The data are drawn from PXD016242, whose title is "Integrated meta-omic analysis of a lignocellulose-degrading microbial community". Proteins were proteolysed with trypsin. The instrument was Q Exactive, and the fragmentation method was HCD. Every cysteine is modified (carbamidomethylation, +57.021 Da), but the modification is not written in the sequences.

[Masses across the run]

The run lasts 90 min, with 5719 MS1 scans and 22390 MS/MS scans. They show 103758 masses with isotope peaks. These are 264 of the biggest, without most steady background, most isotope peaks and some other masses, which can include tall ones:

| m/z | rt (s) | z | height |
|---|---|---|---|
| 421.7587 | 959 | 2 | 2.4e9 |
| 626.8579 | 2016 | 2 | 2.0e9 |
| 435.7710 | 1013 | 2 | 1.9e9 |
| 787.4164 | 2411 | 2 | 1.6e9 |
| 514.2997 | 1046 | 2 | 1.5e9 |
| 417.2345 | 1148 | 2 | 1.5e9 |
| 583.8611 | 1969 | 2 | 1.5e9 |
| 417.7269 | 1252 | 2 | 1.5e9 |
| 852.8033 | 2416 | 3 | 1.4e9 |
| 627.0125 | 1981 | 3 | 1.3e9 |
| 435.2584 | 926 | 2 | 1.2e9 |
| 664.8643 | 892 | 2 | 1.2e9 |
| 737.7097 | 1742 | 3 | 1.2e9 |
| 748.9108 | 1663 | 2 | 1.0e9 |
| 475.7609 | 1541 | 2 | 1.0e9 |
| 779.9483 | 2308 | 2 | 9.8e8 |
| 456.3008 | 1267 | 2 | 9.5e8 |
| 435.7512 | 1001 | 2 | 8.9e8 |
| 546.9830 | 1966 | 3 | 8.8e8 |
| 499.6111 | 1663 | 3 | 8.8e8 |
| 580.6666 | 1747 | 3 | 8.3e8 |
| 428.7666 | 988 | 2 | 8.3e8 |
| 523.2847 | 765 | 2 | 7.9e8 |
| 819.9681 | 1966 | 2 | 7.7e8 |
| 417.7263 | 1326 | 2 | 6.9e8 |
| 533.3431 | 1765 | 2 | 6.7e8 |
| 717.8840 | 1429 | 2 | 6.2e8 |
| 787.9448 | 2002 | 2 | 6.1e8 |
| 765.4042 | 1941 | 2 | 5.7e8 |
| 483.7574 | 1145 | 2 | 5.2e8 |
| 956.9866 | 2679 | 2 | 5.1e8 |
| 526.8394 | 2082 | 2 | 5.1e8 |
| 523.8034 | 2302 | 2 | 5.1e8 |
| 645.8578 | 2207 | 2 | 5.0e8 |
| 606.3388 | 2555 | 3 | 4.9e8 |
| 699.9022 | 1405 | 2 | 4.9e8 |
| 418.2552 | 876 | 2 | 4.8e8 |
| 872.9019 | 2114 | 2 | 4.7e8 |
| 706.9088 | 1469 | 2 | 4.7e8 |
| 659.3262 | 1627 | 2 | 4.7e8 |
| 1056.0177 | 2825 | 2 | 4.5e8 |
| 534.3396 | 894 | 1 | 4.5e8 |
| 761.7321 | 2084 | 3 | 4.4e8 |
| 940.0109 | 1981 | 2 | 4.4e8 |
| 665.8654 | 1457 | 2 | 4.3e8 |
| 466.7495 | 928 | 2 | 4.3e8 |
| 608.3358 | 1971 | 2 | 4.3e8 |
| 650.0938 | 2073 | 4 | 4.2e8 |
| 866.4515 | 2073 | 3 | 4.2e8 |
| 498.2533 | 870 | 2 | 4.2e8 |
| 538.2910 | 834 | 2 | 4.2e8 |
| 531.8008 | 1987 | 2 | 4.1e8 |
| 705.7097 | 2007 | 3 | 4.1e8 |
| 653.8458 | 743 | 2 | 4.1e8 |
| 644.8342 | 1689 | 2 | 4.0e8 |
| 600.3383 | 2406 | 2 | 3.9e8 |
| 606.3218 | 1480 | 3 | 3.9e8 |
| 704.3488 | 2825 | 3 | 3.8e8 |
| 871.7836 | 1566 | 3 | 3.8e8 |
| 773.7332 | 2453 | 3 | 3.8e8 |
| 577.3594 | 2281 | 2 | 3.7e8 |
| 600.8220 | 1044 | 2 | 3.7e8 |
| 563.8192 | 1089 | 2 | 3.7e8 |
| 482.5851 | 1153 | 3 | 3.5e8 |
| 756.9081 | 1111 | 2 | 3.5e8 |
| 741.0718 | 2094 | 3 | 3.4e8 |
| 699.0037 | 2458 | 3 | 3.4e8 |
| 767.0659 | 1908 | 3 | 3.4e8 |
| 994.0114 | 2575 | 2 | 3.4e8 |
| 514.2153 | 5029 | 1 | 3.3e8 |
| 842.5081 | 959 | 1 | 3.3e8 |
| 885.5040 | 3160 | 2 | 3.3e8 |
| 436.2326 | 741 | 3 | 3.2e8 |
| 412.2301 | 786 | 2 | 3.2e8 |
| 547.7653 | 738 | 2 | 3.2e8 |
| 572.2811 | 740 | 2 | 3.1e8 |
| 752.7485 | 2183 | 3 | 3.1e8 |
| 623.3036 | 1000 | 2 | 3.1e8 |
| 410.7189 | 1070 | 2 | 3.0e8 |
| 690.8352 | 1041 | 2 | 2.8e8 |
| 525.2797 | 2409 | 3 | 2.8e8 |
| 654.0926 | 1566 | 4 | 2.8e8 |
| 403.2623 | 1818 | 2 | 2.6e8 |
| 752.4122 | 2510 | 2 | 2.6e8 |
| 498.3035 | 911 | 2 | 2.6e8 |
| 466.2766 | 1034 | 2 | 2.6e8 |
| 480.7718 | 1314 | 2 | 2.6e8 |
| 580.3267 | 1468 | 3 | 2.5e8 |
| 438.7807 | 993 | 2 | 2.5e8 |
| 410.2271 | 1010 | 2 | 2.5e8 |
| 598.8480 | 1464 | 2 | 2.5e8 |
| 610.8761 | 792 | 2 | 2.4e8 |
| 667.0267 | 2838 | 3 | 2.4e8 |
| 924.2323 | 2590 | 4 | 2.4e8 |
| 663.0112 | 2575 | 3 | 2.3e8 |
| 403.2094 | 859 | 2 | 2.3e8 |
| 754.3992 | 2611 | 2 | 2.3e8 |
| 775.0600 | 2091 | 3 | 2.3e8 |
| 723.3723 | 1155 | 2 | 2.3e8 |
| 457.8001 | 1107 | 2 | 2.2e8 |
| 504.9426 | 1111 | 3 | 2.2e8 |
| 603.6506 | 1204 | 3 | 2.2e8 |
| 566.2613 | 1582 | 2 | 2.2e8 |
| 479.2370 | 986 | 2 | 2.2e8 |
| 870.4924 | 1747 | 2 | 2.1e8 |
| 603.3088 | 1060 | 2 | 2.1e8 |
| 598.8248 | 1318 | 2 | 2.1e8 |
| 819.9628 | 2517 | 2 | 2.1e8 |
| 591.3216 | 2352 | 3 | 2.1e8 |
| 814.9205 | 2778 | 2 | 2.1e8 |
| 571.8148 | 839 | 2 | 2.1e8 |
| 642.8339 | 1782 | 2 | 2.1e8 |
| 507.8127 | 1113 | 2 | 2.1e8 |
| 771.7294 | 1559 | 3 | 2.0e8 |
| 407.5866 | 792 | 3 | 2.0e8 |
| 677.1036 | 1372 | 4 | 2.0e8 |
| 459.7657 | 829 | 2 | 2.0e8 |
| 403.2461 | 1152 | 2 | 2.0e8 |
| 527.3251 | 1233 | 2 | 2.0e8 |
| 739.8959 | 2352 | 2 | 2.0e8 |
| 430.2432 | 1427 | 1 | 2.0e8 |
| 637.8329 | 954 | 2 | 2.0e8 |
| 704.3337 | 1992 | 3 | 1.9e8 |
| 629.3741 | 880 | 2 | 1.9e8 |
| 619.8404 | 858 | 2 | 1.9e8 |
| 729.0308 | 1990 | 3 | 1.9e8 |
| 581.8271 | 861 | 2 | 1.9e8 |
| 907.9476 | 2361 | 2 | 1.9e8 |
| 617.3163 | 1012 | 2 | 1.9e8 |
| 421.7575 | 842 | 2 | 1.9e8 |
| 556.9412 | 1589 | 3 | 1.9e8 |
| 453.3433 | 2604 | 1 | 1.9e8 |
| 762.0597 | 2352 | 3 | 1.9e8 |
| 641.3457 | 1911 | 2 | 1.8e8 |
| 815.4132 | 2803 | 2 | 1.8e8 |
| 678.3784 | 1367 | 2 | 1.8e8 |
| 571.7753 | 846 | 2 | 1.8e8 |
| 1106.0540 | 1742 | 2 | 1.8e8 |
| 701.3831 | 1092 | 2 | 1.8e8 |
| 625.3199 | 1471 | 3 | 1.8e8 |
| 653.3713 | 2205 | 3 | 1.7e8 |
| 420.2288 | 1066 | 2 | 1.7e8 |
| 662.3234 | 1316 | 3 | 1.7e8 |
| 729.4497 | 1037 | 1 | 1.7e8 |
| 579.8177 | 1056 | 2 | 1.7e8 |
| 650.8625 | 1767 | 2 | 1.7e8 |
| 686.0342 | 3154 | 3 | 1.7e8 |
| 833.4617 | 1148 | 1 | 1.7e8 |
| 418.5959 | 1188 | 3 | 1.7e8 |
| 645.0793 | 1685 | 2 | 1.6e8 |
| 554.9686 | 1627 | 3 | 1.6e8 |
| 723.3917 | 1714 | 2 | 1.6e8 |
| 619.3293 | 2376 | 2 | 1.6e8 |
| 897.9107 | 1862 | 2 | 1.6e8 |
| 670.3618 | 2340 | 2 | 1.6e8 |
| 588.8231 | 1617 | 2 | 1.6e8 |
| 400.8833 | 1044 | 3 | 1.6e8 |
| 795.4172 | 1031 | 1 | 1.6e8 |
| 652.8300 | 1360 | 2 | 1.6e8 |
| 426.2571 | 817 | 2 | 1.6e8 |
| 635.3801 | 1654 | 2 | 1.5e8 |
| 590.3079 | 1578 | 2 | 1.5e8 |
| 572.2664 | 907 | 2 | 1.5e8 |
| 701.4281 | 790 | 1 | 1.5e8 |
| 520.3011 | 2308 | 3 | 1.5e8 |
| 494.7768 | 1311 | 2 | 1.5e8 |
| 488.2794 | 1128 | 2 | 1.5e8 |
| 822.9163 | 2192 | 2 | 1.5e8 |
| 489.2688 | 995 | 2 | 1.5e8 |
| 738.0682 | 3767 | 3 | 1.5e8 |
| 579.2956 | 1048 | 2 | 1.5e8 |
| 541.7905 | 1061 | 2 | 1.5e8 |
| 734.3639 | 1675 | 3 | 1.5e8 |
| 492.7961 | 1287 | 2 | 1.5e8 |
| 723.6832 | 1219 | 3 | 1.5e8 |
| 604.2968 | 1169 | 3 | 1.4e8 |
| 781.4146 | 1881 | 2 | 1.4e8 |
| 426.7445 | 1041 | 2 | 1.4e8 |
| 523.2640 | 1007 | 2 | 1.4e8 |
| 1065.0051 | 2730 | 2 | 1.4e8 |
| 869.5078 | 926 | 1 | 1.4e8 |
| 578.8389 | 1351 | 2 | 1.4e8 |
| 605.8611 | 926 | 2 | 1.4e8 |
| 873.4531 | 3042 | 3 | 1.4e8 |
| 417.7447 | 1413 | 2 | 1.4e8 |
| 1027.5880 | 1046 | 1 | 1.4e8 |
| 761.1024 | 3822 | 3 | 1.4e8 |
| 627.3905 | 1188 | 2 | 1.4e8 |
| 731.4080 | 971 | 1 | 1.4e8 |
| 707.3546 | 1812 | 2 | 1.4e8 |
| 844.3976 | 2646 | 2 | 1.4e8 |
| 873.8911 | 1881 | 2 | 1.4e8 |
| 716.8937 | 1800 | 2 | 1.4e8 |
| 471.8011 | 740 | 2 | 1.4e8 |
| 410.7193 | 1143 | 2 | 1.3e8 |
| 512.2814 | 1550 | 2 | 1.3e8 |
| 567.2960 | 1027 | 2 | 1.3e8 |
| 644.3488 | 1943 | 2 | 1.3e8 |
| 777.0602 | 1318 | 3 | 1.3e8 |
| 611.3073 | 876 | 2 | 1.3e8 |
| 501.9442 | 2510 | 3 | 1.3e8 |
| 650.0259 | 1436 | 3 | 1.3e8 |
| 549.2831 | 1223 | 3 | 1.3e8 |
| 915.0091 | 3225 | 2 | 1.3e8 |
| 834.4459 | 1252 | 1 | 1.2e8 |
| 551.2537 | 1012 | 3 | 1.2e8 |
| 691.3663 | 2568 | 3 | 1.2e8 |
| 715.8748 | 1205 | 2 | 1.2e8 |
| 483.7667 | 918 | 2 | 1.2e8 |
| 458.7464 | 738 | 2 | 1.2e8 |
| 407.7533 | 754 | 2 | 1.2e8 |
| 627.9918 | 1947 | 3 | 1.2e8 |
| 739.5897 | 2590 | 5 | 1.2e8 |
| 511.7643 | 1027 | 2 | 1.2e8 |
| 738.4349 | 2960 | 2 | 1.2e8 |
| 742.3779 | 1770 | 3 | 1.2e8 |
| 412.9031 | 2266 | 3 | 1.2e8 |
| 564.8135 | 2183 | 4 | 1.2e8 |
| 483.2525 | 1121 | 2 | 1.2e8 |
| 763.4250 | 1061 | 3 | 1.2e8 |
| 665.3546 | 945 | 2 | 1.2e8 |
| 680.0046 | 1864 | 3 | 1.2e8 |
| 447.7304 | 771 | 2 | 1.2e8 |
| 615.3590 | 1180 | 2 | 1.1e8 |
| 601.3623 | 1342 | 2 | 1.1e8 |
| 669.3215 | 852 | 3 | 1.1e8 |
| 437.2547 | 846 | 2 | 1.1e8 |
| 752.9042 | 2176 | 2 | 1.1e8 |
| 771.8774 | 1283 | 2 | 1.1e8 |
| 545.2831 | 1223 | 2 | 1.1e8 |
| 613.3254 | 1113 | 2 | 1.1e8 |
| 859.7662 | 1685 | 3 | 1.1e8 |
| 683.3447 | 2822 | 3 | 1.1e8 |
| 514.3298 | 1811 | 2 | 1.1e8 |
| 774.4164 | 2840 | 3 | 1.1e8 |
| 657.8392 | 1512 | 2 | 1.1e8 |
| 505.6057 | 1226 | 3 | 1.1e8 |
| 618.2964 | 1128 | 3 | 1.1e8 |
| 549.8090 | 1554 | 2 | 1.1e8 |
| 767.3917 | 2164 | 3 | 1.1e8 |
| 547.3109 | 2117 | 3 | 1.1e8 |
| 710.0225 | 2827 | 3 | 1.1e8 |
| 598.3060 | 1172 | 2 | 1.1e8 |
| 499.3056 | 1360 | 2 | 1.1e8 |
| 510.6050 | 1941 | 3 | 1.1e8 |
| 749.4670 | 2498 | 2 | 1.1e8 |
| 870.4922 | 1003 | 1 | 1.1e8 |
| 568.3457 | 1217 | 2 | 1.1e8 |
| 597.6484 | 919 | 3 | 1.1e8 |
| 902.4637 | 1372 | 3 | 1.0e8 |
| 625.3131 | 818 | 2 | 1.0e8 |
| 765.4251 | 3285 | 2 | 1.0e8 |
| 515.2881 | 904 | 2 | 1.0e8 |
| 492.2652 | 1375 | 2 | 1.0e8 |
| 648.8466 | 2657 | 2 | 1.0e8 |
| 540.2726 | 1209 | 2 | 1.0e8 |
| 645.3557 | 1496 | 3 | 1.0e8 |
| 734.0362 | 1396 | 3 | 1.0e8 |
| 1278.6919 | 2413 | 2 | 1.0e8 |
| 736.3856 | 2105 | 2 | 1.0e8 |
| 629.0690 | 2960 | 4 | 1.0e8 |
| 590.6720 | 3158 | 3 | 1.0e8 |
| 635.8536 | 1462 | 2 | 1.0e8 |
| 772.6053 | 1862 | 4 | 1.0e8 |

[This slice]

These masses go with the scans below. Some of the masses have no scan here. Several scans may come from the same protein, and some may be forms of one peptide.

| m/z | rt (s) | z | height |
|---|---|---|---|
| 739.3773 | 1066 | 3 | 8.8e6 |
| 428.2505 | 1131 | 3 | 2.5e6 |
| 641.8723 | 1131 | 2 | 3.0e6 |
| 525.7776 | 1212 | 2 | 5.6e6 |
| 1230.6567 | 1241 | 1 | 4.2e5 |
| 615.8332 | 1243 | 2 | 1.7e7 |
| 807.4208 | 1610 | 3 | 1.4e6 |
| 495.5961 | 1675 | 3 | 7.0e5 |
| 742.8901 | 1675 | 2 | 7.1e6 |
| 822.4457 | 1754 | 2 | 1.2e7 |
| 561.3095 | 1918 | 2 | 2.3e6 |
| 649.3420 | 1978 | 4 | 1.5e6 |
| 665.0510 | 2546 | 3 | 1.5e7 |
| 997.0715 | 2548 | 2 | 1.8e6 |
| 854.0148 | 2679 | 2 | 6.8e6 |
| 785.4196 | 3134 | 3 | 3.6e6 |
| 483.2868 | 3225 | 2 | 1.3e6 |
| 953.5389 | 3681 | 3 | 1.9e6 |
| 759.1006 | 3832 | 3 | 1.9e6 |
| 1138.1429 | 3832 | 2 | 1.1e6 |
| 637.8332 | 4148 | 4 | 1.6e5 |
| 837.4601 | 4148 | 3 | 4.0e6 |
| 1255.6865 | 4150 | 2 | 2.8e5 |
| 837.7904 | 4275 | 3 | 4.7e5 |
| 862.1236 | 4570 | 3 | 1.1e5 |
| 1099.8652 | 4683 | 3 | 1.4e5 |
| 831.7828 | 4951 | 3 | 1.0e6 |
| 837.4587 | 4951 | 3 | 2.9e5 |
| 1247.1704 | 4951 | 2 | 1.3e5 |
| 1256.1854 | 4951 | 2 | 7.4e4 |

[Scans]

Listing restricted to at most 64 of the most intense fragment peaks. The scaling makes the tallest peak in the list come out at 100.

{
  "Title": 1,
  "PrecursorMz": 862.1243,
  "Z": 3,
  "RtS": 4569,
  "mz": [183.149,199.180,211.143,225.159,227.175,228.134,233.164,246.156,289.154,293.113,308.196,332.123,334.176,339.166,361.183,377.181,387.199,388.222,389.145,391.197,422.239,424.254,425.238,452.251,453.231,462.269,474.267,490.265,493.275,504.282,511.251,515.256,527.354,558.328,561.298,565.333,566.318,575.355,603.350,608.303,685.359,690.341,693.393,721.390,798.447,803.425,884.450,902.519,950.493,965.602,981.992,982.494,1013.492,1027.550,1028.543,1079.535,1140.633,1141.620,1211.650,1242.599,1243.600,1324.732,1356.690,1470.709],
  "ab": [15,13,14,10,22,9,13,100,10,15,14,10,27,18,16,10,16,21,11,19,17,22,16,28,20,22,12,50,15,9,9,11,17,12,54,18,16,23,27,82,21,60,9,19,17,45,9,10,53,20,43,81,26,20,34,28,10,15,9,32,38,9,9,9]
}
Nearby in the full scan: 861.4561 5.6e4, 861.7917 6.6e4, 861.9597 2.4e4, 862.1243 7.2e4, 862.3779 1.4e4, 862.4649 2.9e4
Marked peaks: -
Candidate peptides: no confident match

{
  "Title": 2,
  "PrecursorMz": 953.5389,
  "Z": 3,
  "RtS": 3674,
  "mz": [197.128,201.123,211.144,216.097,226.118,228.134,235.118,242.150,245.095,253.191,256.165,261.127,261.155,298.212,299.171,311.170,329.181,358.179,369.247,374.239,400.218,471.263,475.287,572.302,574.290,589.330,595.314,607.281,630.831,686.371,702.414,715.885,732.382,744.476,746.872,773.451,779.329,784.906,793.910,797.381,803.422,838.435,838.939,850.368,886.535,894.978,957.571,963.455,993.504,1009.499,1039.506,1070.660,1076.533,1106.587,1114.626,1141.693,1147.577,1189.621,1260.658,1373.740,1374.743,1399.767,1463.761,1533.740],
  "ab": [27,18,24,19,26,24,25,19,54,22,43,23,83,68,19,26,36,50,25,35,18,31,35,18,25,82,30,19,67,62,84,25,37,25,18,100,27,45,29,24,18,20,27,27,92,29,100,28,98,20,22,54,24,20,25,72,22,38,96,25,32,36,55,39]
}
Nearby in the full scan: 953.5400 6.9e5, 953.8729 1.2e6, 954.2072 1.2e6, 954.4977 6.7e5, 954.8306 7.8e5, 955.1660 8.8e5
Marked peaks:
m/z 261.16: y2
m/z 374.24: y3
m/z 475.29: y4
m/z 589.33: y5
m/z 702.41: y6
m/z 773.45: y7
m/z 886.54: y8
m/z 957.57: y9
m/z 1070.66: y10
m/z 1141.69: y11
m/z 298.21: b3
m/z 744.48: b7
m/z 1189.62: b12
m/z 595.31: b12^2
m/z 1260.66: b13
m/z 630.83: b13^2
m/z 1373.74: b14
m/z 715.89: b15^2
m/z 894.98: b19^2
m/z 572.30: y5-NH3
m/z 793.91: b17-H2O^2
m/z 201.12: SL internal
m/z 211.14: LP internal
m/z 216.10: NT internal
m/z 228.13: LN internal
m/z 235.12: PH internal
m/z 242.15: ALG internal
m/z 256.17: ALA internal
m/z 299.17: ALN internal
m/z 311.17: LNT-H2O internal
m/z 329.18: LNT internal
m/z 369.25: LALA internal
m/z 400.22: ALNT internal
m/z 607.28: PHVSAD internal
m/z 1374.74: b14 13C
Candidate peptides:
1. IAILPHVSADGDALGSSLALALALNTLNK (confidence 0.99)

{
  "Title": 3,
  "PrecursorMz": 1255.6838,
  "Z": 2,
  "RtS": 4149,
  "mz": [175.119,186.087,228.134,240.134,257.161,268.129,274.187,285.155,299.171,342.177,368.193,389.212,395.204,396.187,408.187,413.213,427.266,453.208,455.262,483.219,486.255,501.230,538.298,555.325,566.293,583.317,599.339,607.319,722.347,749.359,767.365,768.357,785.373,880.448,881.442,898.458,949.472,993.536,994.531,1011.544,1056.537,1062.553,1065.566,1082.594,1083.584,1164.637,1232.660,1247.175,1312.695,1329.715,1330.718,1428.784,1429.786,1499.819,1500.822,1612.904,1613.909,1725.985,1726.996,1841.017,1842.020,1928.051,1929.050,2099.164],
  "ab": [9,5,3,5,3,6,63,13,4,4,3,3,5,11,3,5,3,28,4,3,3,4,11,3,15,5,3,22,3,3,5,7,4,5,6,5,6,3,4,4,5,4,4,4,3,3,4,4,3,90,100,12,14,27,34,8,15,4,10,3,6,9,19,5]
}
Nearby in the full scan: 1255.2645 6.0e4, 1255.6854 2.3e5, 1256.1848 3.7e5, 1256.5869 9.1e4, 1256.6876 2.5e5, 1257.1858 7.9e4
Marked peaks:
m/z 175.12: y1
m/z 274.19: y2
m/z 389.21: y3
m/z 607.32: y5
m/z 722.35: y6
m/z 949.47: y8
m/z 1062.55: y9
m/z 1232.66: y11
m/z 1329.72: y12
m/z 1428.78: y13
m/z 1499.82: y14
m/z 1612.90: y15
m/z 1725.99: y16
m/z 1841.02: y17
m/z 1928.05: y18
m/z 186.09: b2
m/z 285.16: b3
m/z 413.21: b4
m/z 583.32: b6
m/z 785.37: b8
m/z 898.46: b9
m/z 1011.54: b10
m/z 1312.70: y12-NH3
m/z 268.13: b3-NH3
m/z 395.20: b4-H2O
m/z 396.19: b4-NH3
m/z 453.21: b5-NH3
m/z 566.29: b6-NH3
m/z 767.37: b8-H2O
m/z 768.36: b8-NH3
m/z 880.45: b9-H2O
m/z 881.44: b9-NH3
m/z 993.54: b10-H2O
m/z 257.16: a3
m/z 555.33: a6
m/z 1247.18: precursor-NH3^2
m/z 228.13: VQ internal
m/z 299.17: QGI internal
m/z 342.18: GVQG internal
m/z 1330.72: y12 13C
m/z 1429.79: y13 13C
m/z 1500.82: y14 13C
m/z 1613.91: y15 13C
m/z 1929.05: y18 13C
Candidate peptides:
1. QGVQGISDLIAVPGLINLDFADVR (confidence 0.99)

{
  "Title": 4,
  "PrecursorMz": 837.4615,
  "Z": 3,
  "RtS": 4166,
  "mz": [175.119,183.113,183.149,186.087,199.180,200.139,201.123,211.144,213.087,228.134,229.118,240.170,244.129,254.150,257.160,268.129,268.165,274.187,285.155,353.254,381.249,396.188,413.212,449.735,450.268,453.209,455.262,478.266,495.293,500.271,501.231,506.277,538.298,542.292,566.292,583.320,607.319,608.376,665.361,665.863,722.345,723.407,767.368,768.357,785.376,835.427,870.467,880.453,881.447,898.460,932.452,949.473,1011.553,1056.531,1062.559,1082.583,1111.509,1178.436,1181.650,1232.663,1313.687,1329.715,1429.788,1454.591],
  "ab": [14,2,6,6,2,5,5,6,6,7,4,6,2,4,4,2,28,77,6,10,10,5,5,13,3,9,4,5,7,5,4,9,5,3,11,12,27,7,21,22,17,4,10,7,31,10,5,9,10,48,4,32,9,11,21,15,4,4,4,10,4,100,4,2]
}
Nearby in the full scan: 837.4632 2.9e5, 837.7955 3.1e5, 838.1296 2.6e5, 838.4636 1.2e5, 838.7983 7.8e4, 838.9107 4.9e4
Same neutral mass as scan 3, at another charge and at about the same time. Shared peaks include that scan's y1, y2, y5, y6, y8, y9, y11 and y12.
Marked peaks:
m/z 175.12: y1
m/z 274.19: y2
m/z 607.32: y5
m/z 722.35: y6
m/z 835.43: y7
m/z 949.47: y8
m/z 1062.56: y9
m/z 1232.66: y11
m/z 1329.72: y12
m/z 665.36: y12^2
m/z 186.09: b2
m/z 285.16: b3
m/z 413.21: b4
m/z 583.32: b6
m/z 785.38: b8
m/z 898.46: b9
m/z 1011.55: b10
m/z 1082.58: b11
m/z 1181.65: b12
m/z 932.45: y8-NH3
m/z 268.13: b3-NH3
m/z 396.19: b4-NH3
m/z 453.21: b5-NH3
m/z 566.29: b6-NH3
m/z 767.37: b8-H2O
m/z 768.36: b8-NH3
m/z 880.45: b9-H2O
m/z 257.16: a3
m/z 870.47: a9
m/z 183.11: IS-H2O internal
m/z 200.14: VQ-CO internal
m/z 201.12: IS internal
m/z 228.13: VQ internal
m/z 229.12: DL internal
m/z 254.15: VPG internal
m/z 268.17: AVP internal
m/z 381.25: IAVP internal
m/z 495.29: PGLIN internal
m/z 608.38: PGLINL internal
m/z 665.86: y12^2 13C
Candidate peptides:
1. QGVQGISDLIAVPGLINLDFADVR (confidence 0.99)

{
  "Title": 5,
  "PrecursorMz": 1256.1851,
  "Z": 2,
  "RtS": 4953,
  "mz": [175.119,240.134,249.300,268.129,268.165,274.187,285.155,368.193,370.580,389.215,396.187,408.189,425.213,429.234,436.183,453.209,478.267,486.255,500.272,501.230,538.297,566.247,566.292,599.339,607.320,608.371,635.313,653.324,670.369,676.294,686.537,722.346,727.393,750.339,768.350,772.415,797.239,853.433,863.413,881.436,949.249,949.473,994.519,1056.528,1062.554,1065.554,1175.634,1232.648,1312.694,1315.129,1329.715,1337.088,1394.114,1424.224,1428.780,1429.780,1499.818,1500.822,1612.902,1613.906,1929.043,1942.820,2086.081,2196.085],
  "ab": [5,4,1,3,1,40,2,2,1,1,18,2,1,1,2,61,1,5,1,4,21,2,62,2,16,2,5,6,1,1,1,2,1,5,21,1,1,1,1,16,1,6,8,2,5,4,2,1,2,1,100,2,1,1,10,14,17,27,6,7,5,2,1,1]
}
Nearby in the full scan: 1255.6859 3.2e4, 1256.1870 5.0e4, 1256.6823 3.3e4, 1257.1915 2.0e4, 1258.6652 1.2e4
Marked peaks:
m/z 175.12: y1
m/z 274.19: y2
m/z 389.22: y3
m/z 607.32: y5
m/z 722.35: y6
m/z 949.47: y8
m/z 1062.55: y9
m/z 1175.63: y10
m/z 1329.72: y12
m/z 1428.78: y13
m/z 1499.82: y14
m/z 1612.90: y15
m/z 285.16: b3
m/z 1312.69: y12-NH3
m/z 268.13: b3-NH3
m/z 396.19: b4-NH3
m/z 453.21: b5-NH3
m/z 566.29: b6-NH3
m/z 653.32: b7-NH3
m/z 768.35: b8-NH3
m/z 881.44: b9-NH3
m/z 994.52: b10-NH3
m/z 1065.55: b11-NH3
m/z 268.17: AVP internal
m/z 429.23: ISDL internal
m/z 608.37: PGLINL internal
m/z 1429.78: y13 13C
m/z 1500.82: y14 13C
m/z 1613.91: y15 13C
Candidate peptides:
1. QGVQGISDLIAVPGLINLDFADVR as its M+1 isotope (confidence 0.98)

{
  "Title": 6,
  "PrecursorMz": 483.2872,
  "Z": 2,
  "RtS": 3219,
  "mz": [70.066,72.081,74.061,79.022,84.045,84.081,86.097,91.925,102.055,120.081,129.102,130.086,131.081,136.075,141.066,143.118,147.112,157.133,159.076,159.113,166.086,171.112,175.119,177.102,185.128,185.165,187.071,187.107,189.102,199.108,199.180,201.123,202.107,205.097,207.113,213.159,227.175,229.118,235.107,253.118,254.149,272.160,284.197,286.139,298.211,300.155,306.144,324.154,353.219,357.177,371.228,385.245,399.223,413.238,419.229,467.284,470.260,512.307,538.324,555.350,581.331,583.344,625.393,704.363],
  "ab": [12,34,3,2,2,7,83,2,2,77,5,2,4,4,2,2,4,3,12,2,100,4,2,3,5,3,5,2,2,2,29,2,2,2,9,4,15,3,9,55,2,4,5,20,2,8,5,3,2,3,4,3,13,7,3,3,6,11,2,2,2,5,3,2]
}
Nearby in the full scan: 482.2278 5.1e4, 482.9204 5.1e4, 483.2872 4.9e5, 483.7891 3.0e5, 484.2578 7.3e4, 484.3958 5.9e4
Marked peaks: -
Candidate peptides: no confident match

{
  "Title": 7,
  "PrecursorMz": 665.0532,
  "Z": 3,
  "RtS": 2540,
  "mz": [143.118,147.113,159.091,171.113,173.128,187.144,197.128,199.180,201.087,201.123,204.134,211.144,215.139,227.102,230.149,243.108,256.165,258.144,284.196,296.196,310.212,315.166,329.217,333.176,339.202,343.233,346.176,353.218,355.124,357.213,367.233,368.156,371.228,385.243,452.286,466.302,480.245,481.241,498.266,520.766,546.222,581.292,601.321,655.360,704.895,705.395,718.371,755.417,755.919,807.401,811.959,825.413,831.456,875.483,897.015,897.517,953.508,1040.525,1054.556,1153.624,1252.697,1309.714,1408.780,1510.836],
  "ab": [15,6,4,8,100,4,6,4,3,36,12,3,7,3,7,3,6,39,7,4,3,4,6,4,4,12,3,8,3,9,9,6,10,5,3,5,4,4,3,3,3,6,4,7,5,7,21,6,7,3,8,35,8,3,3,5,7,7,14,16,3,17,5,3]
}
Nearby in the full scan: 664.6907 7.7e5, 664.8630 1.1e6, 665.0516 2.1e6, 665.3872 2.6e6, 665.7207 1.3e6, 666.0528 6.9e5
Marked peaks: -
Candidate peptides: not identified

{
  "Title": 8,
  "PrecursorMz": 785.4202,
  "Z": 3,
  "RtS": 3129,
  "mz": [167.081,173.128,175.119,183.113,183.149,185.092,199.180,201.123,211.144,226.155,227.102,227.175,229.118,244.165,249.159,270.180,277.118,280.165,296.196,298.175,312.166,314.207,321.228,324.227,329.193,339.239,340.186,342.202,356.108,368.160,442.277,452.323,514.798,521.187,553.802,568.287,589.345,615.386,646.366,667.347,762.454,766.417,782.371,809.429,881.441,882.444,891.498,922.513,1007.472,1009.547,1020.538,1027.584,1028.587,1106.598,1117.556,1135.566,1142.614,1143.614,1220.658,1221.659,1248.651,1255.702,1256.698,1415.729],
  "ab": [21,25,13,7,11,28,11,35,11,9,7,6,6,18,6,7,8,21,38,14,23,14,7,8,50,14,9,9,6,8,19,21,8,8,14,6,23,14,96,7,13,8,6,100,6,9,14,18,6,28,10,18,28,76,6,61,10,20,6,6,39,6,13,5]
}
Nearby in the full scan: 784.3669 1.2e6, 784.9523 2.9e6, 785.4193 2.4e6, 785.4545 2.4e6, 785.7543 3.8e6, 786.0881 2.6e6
Marked peaks:
m/z 175.12: y1
m/z 329.19: y3
m/z 442.28: y4
m/z 589.35: y5
m/z 646.37: y6
m/z 809.43: y7
m/z 922.51: y8
m/z 1009.55: y9
m/z 1106.60: y10
m/z 553.80: y10^2
m/z 226.16: b2
m/z 339.24: b3
m/z 452.32: b4
m/z 615.39: b5
m/z 762.45: b6
m/z 891.50: b7
m/z 1020.54: b8
m/z 1135.57: b9
m/z 568.29: b9^2
m/z 1248.65: b10
m/z 312.17: y3-NH3
m/z 321.23: b3-H2O
m/z 1117.56: b9-H2O
m/z 1220.66: a10
m/z 167.08: PS-H2O internal
m/z 183.15: PI-CO internal
m/z 185.09: PS internal
m/z 199.18: II-CO internal
m/z 211.14: PI internal
m/z 227.18: II internal
m/z 229.12: DI internal
m/z 277.12: FE internal
m/z 280.17: IPS-H2O internal
m/z 298.18: IPS internal
m/z 324.23: PII internal
m/z 368.16: YGF internal
m/z 521.19: FEED internal
m/z 1221.66: a10 13C
Candidate peptides:
1. KPIIYFEEDIPSIYGFLPGR (confidence 0.99)
Likely also present: ISIIDPELMLTVPK, 2+, precursor 784.95. Ions: b2 201.12, y2 244.17, b3 314.21, y9 1027.58, y10 1142.61, y11 1255.70

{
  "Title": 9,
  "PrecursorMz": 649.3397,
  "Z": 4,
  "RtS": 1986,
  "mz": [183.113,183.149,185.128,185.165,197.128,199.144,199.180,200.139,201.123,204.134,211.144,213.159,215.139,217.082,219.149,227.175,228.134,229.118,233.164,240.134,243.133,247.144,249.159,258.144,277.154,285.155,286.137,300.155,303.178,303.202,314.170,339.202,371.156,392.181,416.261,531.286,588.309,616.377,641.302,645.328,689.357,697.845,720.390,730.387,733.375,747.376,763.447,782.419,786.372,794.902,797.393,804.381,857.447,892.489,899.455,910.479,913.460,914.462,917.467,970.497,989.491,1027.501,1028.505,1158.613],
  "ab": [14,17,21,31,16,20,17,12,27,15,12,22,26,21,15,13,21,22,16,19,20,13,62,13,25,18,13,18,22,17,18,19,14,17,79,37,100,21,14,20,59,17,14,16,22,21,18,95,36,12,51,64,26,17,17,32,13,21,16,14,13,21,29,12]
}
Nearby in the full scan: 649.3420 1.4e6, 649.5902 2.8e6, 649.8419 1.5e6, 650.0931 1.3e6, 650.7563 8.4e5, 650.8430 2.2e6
Marked peaks:
m/z 303.18: y2
m/z 416.26: y3
m/z 531.29: y4
m/z 588.31: y5
m/z 689.36: y6
m/z 804.38: y7
m/z 917.47: y8
m/z 277.15: b2
m/z 392.18: b3
m/z 989.49: b8
m/z 641.30: b10^2
m/z 697.85: b11^2
m/z 747.38: b12^2
m/z 786.37: y7-H2O
m/z 899.46: y8-H2O
m/z 970.50: y9-H2O
m/z 249.16: a2
m/z 286.14: GDL internal
m/z 300.16: ALD internal
Candidate peptides:
1. IYDEKPDKYELVIALDTGDLQR (confidence 0.99)

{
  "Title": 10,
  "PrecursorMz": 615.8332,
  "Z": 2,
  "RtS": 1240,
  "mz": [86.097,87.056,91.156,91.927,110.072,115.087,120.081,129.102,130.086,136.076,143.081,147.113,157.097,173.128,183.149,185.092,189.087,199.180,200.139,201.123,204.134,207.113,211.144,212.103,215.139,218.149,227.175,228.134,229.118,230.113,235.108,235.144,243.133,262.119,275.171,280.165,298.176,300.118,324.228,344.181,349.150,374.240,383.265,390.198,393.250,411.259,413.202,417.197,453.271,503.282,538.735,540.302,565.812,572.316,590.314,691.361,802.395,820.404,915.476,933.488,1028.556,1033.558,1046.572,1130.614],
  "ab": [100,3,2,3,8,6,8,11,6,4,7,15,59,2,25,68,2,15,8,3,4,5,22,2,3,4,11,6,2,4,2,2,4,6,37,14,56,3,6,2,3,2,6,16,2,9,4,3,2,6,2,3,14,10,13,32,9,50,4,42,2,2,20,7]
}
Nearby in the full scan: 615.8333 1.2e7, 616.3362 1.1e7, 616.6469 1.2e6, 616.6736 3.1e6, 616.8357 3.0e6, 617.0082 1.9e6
Marked peaks:
m/z 147.11: y1
m/z 218.15: y2
m/z 275.17: y3
m/z 390.20: y4
m/z 503.28: y5
m/z 590.31: y6
m/z 691.36: y7
m/z 820.40: y8
m/z 933.49: y9
m/z 1046.57: y10
m/z 572.32: y11^2
m/z 185.09: b2
m/z 298.18: b3
m/z 411.26: b4
m/z 540.30: b5
m/z 129.10: y1-H2O
m/z 130.09: y1-NH3
m/z 200.14: y2-H2O
m/z 201.12: y2-NH3
m/z 802.40: y8-H2O
m/z 915.48: y9-H2O
m/z 1028.56: y10-H2O
m/z 280.17: b3-H2O
m/z 393.25: b4-H2O
m/z 157.10: a2
m/z 383.27: a4
m/z 183.15: PL-CO internal
m/z 189.09: TS internal
m/z 199.18: LL-CO internal
m/z 211.14: PL internal
m/z 215.14: LE-CO internal
m/z 227.18: LL internal
m/z 229.12: ID internal
m/z 243.13: LE internal
m/z 324.23: PLL internal
m/z 344.18: LET internal
m/z 417.20: TSID internal
m/z 453.27: PLLE internal
m/z 86.10: imm. L/I
Candidate peptides:
1. SPLLETSIDGAK (confidence 0.99)

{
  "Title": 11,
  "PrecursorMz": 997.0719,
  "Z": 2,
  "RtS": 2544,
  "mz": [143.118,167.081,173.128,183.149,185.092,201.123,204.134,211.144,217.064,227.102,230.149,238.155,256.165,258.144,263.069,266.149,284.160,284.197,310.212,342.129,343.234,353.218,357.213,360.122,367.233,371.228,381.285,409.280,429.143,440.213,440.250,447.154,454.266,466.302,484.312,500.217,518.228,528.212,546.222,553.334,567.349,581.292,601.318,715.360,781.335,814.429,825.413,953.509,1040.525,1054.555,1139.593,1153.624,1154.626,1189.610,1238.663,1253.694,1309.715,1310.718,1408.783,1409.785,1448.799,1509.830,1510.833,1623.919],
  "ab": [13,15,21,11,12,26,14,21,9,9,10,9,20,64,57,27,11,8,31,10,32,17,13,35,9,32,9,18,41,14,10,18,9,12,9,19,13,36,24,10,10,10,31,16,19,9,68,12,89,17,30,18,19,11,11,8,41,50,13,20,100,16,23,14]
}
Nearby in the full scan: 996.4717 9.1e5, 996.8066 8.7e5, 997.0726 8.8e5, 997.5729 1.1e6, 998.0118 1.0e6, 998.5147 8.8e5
Marked peaks:
m/z 204.13: y2
m/z 581.29: y5
m/z 825.41: y7
m/z 953.51: y8
m/z 1054.56: y9
m/z 1153.62: y10
m/z 1309.72: y12
m/z 1408.78: y13
m/z 1509.83: y14
m/z 201.12: b2
m/z 258.14: b3
m/z 371.23: b4
m/z 484.31: b5
m/z 353.22: b4-H2O
m/z 466.30: b5-H2O
m/z 567.35: b6-H2O
m/z 173.13: a2
m/z 230.15: a3
m/z 343.23: a4
m/z 256.17: VGV internal
m/z 284.20: LGI internal
m/z 357.21: TVGV internal
m/z 1154.63: y10 13C
m/z 1310.72: y12 13C
m/z 1409.79: y13 13C
m/z 1510.83: y14 13C
Candidate peptides:
1. SLGILTVGVVTKPFSFE[+14.0157]GK (confidence 0.85)

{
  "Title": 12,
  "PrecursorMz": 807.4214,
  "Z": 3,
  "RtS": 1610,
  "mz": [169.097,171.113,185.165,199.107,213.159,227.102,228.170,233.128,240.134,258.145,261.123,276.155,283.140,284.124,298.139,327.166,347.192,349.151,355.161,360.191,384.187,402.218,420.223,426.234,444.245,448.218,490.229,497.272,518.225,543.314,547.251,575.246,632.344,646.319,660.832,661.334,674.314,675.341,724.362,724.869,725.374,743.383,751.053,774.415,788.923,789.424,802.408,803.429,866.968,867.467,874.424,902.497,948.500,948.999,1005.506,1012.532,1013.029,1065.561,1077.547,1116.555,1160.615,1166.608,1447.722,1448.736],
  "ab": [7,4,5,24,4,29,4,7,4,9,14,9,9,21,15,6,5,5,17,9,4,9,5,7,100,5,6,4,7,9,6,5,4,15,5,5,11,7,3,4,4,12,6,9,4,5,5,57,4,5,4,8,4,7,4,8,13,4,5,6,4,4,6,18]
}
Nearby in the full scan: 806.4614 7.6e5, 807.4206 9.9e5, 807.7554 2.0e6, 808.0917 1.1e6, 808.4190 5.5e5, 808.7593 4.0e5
Marked peaks:
m/z 276.16: y2
m/z 347.19: y3
m/z 444.25: y4
m/z 543.31: y5
m/z 803.43: y7
m/z 402.22: y7^2
m/z 902.50: y8
m/z 1065.56: y9
m/z 1166.61: y10
m/z 1448.74: y13
m/z 724.87: y13^2
m/z 788.92: y14^2
m/z 866.97: y16^2
m/z 948.50: y17^2
m/z 1012.53: y19^2
m/z 171.11: b2
m/z 258.15: y2-H2O
m/z 426.23: y4-H2O
m/z 169.10: PA internal
m/z 199.11: PE-CO internal
m/z 227.10: PE internal
m/z 228.17: VK internal
m/z 233.13: PY-CO internal
m/z 261.12: PY internal
m/z 283.14: PGQ internal
m/z 284.12: PEG internal
m/z 298.14: PAE internal
m/z 349.15: GAYG internal
m/z 355.16: PEGA internal
m/z 360.19: YVP internal
m/z 384.19: PGQT internal
m/z 518.23: PEGAY internal
m/z 547.25: PGQTY internal
m/z 575.25: PEGAYG internal
m/z 646.32: PGQTYV internal
m/z 725.37: y13^2 13C
m/z 789.42: y14^2 13C
m/z 867.47: y16^2 13C
m/z 949.00: y17^2 13C
m/z 1013.03: y19^2 13C
Candidate peptides:
1. GLPEGAYGVKPGQTYVPYVPAEK (confidence 0.99)

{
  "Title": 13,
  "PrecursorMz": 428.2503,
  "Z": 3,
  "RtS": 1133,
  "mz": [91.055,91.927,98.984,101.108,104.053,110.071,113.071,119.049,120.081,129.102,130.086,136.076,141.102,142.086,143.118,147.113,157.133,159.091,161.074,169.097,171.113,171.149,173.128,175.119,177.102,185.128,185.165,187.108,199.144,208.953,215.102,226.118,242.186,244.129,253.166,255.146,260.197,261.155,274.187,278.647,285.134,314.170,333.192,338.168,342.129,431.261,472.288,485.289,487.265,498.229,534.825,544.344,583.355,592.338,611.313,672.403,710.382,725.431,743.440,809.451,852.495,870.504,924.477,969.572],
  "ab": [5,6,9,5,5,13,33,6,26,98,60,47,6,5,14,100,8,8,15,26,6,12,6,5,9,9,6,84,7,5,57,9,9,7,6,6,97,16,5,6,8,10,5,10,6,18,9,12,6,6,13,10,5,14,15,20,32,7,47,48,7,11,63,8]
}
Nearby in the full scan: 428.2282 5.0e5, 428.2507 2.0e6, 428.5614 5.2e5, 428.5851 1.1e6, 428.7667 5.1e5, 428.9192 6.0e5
Marked peaks:
m/z 147.11: y1
m/z 260.20: y2
m/z 870.50: y7
m/z 969.57: y8
m/z 485.29: y8^2
m/z 534.83: y9^2
m/z 592.34: y10^2
m/z 215.10: b2
m/z 314.17: b3
m/z 129.10: y1-H2O
m/z 130.09: y1-NH3
m/z 242.19: y2-H2O
m/z 852.50: y7-H2O
m/z 187.11: a2
m/z 342.13: PED internal
m/z 498.23: RPED internal
m/z 101.11: imm. K
Candidate peptides:
1. VDVVIRPEDIK (confidence 0.99)

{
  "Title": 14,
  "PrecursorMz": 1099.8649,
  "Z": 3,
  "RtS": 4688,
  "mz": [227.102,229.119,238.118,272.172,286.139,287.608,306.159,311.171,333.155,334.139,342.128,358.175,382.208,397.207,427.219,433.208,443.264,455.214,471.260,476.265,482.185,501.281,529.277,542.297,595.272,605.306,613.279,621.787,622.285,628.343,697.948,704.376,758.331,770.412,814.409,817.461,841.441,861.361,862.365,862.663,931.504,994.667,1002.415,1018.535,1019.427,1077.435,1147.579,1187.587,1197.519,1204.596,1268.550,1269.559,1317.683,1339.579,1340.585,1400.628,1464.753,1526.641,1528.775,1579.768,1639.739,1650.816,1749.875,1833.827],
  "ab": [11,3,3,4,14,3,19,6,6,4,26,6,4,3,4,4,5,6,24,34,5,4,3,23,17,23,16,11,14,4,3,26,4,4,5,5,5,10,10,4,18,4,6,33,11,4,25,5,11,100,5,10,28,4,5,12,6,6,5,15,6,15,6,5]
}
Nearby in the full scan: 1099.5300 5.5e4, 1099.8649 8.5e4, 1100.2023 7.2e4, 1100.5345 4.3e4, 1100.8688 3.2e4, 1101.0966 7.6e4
Marked peaks:
m/z 306.16: y2
m/z 476.27: y4
m/z 605.31: y5
m/z 704.38: y6
m/z 817.46: y7
m/z 931.50: y8
m/z 1018.54: y9
m/z 1147.58: y10
m/z 1204.60: y11
m/z 1317.68: y12
m/z 1464.75: y13
m/z 1579.77: y14
m/z 1650.82: y15
m/z 1749.88: y16
m/z 613.28: b6
m/z 1019.43: b9
m/z 1400.63: b13
m/z 238.12: b3-H2O
m/z 482.19: b5-H2O
m/z 595.27: b6-H2O
m/z 758.33: b7-H2O
m/z 227.10: PE internal
m/z 229.12: DI internal
m/z 286.14: VAD internal
m/z 311.17: PVN internal
m/z 333.16: NAF internal
m/z 334.14: ADF internal
m/z 342.13: PED internal
m/z 382.21: PVNA internal
m/z 433.21: FVAD internal
m/z 455.21: PEDI internal
m/z 529.28: PVNAF internal
m/z 628.34: PVNAFV internal
Candidate peptides:
1. GTPEDIYNEPVNAFVADFIGESNIVEGIMR as its M+1 isotope (confidence 0.95)

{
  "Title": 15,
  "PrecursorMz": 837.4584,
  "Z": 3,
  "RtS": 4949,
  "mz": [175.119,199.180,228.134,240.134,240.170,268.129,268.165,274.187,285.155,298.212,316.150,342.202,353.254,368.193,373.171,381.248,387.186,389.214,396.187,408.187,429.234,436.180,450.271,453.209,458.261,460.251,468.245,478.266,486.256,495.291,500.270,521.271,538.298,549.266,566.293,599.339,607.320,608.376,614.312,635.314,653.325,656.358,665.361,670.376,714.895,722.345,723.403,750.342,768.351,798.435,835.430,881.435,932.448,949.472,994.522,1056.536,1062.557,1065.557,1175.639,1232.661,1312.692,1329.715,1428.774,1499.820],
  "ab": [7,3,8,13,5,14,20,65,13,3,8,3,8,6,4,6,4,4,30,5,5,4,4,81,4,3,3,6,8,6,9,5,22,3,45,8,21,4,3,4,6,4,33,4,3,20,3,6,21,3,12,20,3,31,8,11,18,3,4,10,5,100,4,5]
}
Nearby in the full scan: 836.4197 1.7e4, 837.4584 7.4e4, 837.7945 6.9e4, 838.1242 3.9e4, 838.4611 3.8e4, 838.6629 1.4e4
Same neutral mass as scan 3, at another charge, but 13 min later. The peaks in common include that scan's y5, y6, y8, y9, y11, y12, y13 and y14.
Marked peaks:
m/z 175.12: y1
m/z 274.19: y2
m/z 389.21: y3
m/z 460.25: y4
m/z 607.32: y5
m/z 722.35: y6
m/z 835.43: y7
m/z 949.47: y8
m/z 1062.56: y9
m/z 1175.64: y10
m/z 1232.66: y11
m/z 1329.72: y12
m/z 665.36: y12^2
m/z 1428.77: y13
m/z 714.90: y13^2
m/z 1499.82: y14
m/z 285.16: b3
m/z 932.45: y8-NH3
m/z 1312.69: y12-NH3
m/z 656.36: y12-H2O^2
m/z 798.44: y15-NH3^2
m/z 268.13: b3-NH3
m/z 396.19: b4-NH3
m/z 453.21: b5-NH3
m/z 566.29: b6-NH3
m/z 653.33: b7-NH3
m/z 768.35: b8-NH3
m/z 881.44: b9-NH3
m/z 994.52: b10-NH3
m/z 1065.56: b11-NH3
m/z 228.13: VQ internal
m/z 268.17: AVP internal
m/z 298.21: LIA internal
m/z 316.15: ISD internal
m/z 342.20: DLI internal
m/z 373.17: GISD internal
m/z 381.25: IAVP internal
m/z 429.23: ISDL internal
m/z 495.29: PGLIN internal
m/z 608.38: PGLINL internal
Candidate peptides:
1. QGVQGISDLIAVPGLINLDFADVR (confidence 0.99)

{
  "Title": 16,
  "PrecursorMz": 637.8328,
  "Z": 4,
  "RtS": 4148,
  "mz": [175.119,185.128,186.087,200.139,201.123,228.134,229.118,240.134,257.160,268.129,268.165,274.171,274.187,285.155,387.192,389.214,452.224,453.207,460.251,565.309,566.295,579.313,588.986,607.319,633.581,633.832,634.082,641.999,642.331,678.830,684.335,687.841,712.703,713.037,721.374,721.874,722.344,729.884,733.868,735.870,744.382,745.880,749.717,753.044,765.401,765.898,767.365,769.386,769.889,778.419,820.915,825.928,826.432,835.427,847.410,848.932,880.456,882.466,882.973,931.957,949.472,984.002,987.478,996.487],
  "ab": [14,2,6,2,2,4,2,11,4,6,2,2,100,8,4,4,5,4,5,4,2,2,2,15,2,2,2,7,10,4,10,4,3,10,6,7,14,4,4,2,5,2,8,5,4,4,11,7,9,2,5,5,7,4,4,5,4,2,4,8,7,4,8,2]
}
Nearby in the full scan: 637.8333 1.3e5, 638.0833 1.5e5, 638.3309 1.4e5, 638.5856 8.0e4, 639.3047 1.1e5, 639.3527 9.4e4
Marked peaks: -
Candidate peptides: no confident match

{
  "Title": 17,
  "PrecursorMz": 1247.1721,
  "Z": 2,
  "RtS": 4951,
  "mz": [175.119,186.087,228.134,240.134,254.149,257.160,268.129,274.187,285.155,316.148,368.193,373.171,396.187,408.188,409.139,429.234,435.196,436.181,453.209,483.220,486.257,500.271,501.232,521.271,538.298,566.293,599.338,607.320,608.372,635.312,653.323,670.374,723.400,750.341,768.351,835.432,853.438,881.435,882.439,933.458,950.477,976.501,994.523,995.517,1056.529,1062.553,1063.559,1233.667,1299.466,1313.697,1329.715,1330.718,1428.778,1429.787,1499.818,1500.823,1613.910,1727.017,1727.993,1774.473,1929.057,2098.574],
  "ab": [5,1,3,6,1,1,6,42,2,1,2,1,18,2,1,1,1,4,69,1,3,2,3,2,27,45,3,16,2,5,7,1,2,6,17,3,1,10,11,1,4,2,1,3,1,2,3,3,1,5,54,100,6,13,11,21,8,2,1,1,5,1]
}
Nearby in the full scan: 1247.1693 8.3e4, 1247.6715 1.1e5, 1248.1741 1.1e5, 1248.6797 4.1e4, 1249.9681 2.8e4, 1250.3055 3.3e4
Compared with scan 3, this peptide measures about 17.02 Da lighter. The peaks in common include scan 3's y1, y2, y5, y9, y12, y13 and y14. Shifted by that mass: that scan's b3 to 268.13, b4 to 396.19, b6 to 566.29, b8 to 768.35, b9 to 881.44.
Marked peaks:
m/z 175.12: y1
m/z 274.19: y2
m/z 607.32: y5
m/z 835.43: y7
m/z 1062.55: y9
m/z 1329.72: y12
m/z 1428.78: y13
m/z 1499.82: y14
m/z 268.13: b3
m/z 396.19: b4
m/z 453.21: b5
m/z 566.29: b6
m/z 653.32: b7
m/z 768.35: b8
m/z 881.44: b9
m/z 994.52: b10
m/z 257.16: y2-NH3
m/z 435.20: b5-H2O
m/z 436.18: b5-NH3
m/z 635.31: b7-H2O
m/z 750.34: b8-H2O
m/z 976.50: b10-H2O
m/z 240.13: a3
m/z 368.19: a4
m/z 538.30: a6
m/z 853.44: a9
m/z 186.09: QG internal
m/z 228.13: VQ internal
m/z 254.15: VPG internal
m/z 285.16: GVQ internal
m/z 316.15: ISD internal
m/z 373.17: GISD internal
m/z 429.23: ISDL internal
m/z 608.37: PGLINL internal
m/z 882.44: b9 13C
Candidate peptides:
1. [-17.0265]-QGVQGISDLIAVPGLINLDFADVR (confidence 0.99)

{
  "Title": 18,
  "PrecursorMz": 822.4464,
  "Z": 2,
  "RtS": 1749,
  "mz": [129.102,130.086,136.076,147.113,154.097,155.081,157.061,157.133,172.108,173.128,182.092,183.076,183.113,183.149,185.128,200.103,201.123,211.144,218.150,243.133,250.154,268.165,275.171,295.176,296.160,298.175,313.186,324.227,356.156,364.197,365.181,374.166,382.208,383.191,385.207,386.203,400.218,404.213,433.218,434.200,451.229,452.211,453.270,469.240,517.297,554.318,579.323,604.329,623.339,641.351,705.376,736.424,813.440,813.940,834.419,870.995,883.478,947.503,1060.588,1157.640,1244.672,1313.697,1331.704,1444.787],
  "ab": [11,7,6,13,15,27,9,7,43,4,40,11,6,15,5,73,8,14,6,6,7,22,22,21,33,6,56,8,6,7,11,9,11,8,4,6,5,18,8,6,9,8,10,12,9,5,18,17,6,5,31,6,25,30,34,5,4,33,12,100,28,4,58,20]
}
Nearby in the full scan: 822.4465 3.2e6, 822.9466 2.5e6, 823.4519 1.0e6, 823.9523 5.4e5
Marked peaks: -
Candidate peptides: unassigned

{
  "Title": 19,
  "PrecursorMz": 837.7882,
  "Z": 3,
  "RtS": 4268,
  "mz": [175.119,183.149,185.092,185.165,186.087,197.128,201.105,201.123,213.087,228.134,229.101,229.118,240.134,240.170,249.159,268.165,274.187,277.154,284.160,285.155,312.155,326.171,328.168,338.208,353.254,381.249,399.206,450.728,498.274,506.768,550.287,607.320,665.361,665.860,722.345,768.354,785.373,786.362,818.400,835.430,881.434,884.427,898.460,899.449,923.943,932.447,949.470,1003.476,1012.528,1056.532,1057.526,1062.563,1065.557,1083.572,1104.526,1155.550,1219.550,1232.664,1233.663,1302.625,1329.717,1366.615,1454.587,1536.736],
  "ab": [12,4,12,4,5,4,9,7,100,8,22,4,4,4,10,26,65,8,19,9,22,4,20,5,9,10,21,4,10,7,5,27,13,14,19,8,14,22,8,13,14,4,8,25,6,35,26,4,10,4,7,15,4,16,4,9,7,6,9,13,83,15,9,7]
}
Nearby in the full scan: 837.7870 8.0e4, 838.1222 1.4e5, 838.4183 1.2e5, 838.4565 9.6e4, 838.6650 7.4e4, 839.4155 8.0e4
Compared with scan 4, the neutral mass is about 0.98 Da heavier. The peaks in common include that scan's y5, y6, y7, y8, y9, y11, y12 and y12^2. Moved by the same mass: scan 4's b8 to 786.36, b9 to 899.45, b10 to 1012.53, b11 to 1083.57.
Marked peaks:
m/z 175.12: y1
m/z 274.19: y2
m/z 607.32: y5
m/z 722.35: y6
m/z 835.43: y7
m/z 949.47: y8
m/z 1062.56: y9
m/z 1232.66: y11
m/z 1329.72: y12
m/z 665.36: y12^2
m/z 186.09: b2
m/z 285.16: b3
m/z 786.36: b8
m/z 899.45: b9
m/z 1012.53: b10
m/z 1083.57: b11
m/z 818.40: y7-NH3
m/z 932.45: y8-NH3
m/z 768.35: b8-H2O
m/z 881.43: b9-H2O
m/z 1065.56: b11-H2O
m/z 197.13: VP internal
m/z 201.12: IS internal
m/z 228.13: IN internal
m/z 229.12: VQ[+0.9840] internal
m/z 268.17: AVP internal
m/z 381.25: IAVP internal
m/z 665.86: y12^2 13C
m/z 1233.66: y11 13C
Candidate peptides:
1. QGVQ[+0.9840]GISDLIAVPGLINLDFADVR (confidence 0.90)

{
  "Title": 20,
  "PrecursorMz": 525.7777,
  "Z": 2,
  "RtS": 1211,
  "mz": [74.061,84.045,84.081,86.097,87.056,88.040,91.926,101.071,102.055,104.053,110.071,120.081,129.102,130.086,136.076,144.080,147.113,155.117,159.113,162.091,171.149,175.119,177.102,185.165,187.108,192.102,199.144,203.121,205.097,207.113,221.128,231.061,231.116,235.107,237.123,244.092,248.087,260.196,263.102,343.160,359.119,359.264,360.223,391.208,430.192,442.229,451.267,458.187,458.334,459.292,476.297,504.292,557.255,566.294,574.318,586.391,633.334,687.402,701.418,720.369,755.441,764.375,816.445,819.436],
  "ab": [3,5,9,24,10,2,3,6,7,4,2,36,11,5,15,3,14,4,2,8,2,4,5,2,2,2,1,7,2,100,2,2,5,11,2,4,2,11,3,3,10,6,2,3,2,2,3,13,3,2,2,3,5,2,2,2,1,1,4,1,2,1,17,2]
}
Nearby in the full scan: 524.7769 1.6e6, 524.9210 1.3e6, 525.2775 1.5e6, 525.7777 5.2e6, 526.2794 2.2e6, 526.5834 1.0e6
Marked peaks:
m/z 147.11: y1
m/z 260.20: y2
m/z 359.26: y3
m/z 458.33: y4
m/z 586.39: y5
m/z 701.42: y6
m/z 816.45: y7
m/z 235.11: b2
m/z 129.10: y1-H2O
m/z 130.09: y1-NH3
m/z 207.11: a2
m/z 171.15: VV-CO internal
m/z 199.14: VV internal
m/z 231.06: DD internal
m/z 244.09: DQ internal
m/z 263.10: FD internal
m/z 343.16: DQV internal
m/z 359.12: DDQ internal
m/z 442.23: DQVV internal
m/z 458.19: DDQV internal
m/z 84.05: imm. Q-NH3
m/z 84.08: imm. K-NH3
m/z 86.10: imm. L/I
m/z 88.04: imm. D
m/z 101.07: imm. Q
m/z 120.08: imm. F
Candidate peptides:
1. SFDDQVVLK (confidence 0.99)

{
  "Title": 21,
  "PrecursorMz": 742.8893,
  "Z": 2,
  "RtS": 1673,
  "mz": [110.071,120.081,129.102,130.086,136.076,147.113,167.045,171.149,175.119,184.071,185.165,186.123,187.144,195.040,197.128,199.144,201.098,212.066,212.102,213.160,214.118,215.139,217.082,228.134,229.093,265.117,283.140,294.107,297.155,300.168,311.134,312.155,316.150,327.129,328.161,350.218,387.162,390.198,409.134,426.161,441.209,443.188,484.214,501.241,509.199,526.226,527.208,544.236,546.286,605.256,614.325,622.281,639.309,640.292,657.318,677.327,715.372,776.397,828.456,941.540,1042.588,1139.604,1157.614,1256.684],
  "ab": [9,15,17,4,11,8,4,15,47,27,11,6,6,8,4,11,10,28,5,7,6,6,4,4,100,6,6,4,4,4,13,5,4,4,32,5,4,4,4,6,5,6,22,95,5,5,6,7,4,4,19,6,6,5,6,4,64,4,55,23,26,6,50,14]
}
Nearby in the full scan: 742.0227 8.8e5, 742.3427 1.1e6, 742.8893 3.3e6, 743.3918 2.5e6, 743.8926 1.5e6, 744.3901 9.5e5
Marked peaks:
m/z 175.12: y1
m/z 501.24: y4
m/z 614.33: y5
m/z 715.37: y6
m/z 828.46: y7
m/z 941.54: y8
m/z 1042.59: y9
m/z 1157.61: y10
m/z 1256.68: y11
m/z 229.09: b2
m/z 328.16: b3
m/z 443.19: b4
m/z 544.24: b5
m/z 657.32: b6
m/z 387.16: y3-NH3
m/z 484.21: y4-NH3
m/z 1139.60: y10-H2O
m/z 212.07: b2-NH3
m/z 311.13: b3-NH3
m/z 426.16: b4-NH3
m/z 526.23: b5-H2O
m/z 527.21: b5-NH3
m/z 639.31: b6-H2O
m/z 640.29: b6-NH3
m/z 201.10: a2
m/z 300.17: a3
m/z 186.12: NV-CO internal
m/z 187.14: TL-CO internal
m/z 197.13: TL-H2O internal
m/z 212.10: PN internal
m/z 214.12: NV internal
m/z 215.14: TL internal
m/z 217.08: DT internal
m/z 316.15: VDT internal
m/z 327.13: PND internal
Candidate peptides:
1. NNVDTLITIPNDR (confidence 0.99)

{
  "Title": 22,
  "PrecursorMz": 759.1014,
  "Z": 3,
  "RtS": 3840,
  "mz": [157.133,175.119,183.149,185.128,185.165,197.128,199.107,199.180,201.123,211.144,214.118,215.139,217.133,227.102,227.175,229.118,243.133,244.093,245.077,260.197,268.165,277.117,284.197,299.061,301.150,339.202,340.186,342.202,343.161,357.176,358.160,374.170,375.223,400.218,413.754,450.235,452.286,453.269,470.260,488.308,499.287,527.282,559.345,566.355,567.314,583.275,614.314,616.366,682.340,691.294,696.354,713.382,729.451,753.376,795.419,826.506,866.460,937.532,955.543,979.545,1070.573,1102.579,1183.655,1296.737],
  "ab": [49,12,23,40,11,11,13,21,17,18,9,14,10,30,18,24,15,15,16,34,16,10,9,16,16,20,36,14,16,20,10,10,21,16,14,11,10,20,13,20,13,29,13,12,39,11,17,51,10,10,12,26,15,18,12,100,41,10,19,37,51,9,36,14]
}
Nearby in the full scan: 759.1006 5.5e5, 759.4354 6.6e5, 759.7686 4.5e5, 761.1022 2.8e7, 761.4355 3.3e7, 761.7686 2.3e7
Marked peaks:
m/z 260.20: y2
m/z 375.22: y3
m/z 488.31: y4
m/z 559.35: y5
m/z 616.37: y6
m/z 729.45: y7
m/z 826.51: y8
m/z 413.75: y8^2
m/z 955.54: y9
m/z 1070.57: y10
m/z 1183.66: y11
m/z 1296.74: y12
m/z 185.13: b2
m/z 284.20: b3
m/z 527.28: b5
m/z 753.38: b7
m/z 866.46: b8
m/z 979.55: b9
m/z 937.53: y9-H2O
m/z 157.13: a2
m/z 499.29: a5
m/z 183.15: PL-CO internal
m/z 199.11: EP-CO internal
m/z 199.18: IL-CO internal
m/z 201.12: LD-CO internal
m/z 211.14: PL internal
m/z 214.12: VN internal
m/z 215.14: EI-CO internal
m/z 227.10: EP internal
m/z 227.18: IL internal
m/z 229.12: LD internal
m/z 243.13: EI internal
m/z 244.09: NE internal
m/z 245.08: DE internal
m/z 268.17: PLG internal
m/z 339.20: PLGA internal
m/z 340.19: PEI internal
m/z 342.20: LLD internal
m/z 343.16: VNE internal
m/z 357.18: GALD internal
m/z 358.16: LDE internal
m/z 452.29: PLGAL internal
m/z 453.27: PEIL internal
m/z 566.36: PEILL internal
m/z 567.31: PLGALD internal
Candidate peptides:
1. AIVNEPEILLLDEPLGALDLK (confidence 0.99)

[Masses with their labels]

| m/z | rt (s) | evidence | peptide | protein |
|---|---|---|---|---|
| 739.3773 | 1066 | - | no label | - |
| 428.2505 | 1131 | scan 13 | VDVVIRPEDIK | potA |
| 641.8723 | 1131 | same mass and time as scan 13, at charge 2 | VDVVIRPEDIK | potA |
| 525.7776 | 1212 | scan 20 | SFDDQVVLK | potA |
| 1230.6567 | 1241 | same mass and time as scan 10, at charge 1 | SPLLETSIDGAK | ftsZ |
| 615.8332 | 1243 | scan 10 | SPLLETSIDGAK | ftsZ |
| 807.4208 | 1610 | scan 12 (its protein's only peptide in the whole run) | GLPEGAYGVKPGQTYVPYVPAEK | Oligopeptide transporter, OPT family (B5Y9W7) (rests on one peptide) |
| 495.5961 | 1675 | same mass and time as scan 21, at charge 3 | NNVDTLITIPNDR | ftsZ |
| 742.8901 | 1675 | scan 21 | NNVDTLITIPNDR | ftsZ |
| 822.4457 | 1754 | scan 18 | no label | - |
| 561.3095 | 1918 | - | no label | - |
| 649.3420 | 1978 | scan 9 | IYDEKPDKYELVIALDTGDLQR | Phosphoesterase RecJ domain protein (A3DE42) |
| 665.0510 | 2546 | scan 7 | no label | - |
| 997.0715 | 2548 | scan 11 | SLGILTVGVVTKPFSFE[+14.0157]GK | ftsZ |
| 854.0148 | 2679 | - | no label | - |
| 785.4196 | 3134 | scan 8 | KPIIYFEEDIPSIYGFLPGR | Phosphoesterase RecJ domain protein (A3DE42) |
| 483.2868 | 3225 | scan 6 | no label | - |
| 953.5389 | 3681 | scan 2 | IAILPHVSADGDALGSSLALALALNTLNK | Phosphoesterase RecJ domain protein (A3DE42) |
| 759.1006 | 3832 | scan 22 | AIVNEPEILLLDEPLGALDLK | potA |
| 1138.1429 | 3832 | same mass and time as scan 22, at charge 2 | AIVNEPEILLLDEPLGALDLK | potA |
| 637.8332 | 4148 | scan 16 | no label | - |
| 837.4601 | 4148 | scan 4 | QGVQGISDLIAVPGLINLDFADVR | ftsZ |
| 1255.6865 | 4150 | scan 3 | QGVQGISDLIAVPGLINLDFADVR | ftsZ |
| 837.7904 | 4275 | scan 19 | QGVQ[+0.9840]GISDLIAVPGLINLDFADVR | ftsZ |
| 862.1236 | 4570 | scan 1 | no label | - |
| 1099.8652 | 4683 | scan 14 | GTPEDIYNEPVNAFVADFIGESNIVEGIMR as its M+1 isotope | potA |
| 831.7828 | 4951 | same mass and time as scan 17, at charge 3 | [-17.0265]-QGVQGISDLIAVPGLINLDFADVR | ftsZ |
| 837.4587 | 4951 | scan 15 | QGVQGISDLIAVPGLINLDFADVR | ftsZ |
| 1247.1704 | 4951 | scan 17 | [-17.0265]-QGVQGISDLIAVPGLINLDFADVR | ftsZ |
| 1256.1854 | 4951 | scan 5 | QGVQGISDLIAVPGLINLDFADVR as its M+1 isotope | ftsZ |

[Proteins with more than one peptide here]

- Scans 2, 8 and 9: 3 peptides of Phosphoesterase RecJ domain protein (Cthe_0989, A3DE42, Acetivibrio thermocellus). These scans cover residues 16-64 and 69-90 of its 318 residues.
- Scans 3, 4, 5, 10, 11, 15, 17, 19 and 21: 4 peptides of Cell division protein FtsZ (ftsZ, F4LT24, Tepidanaerobacter acetatoxydans). These scans cover residues 123-141, 156-168, 192-215 and 247-258 of its 350 residues.
- Scans 13, 14, 20 and 22: 4 peptides of Spermidine/putrescine import ATP-binding protein PotA (potA, A3DDF6, Acetivibrio thermocellus). These scans cover residues 15-23, 150-170, 219-248 and 273-283 of its 352 residues.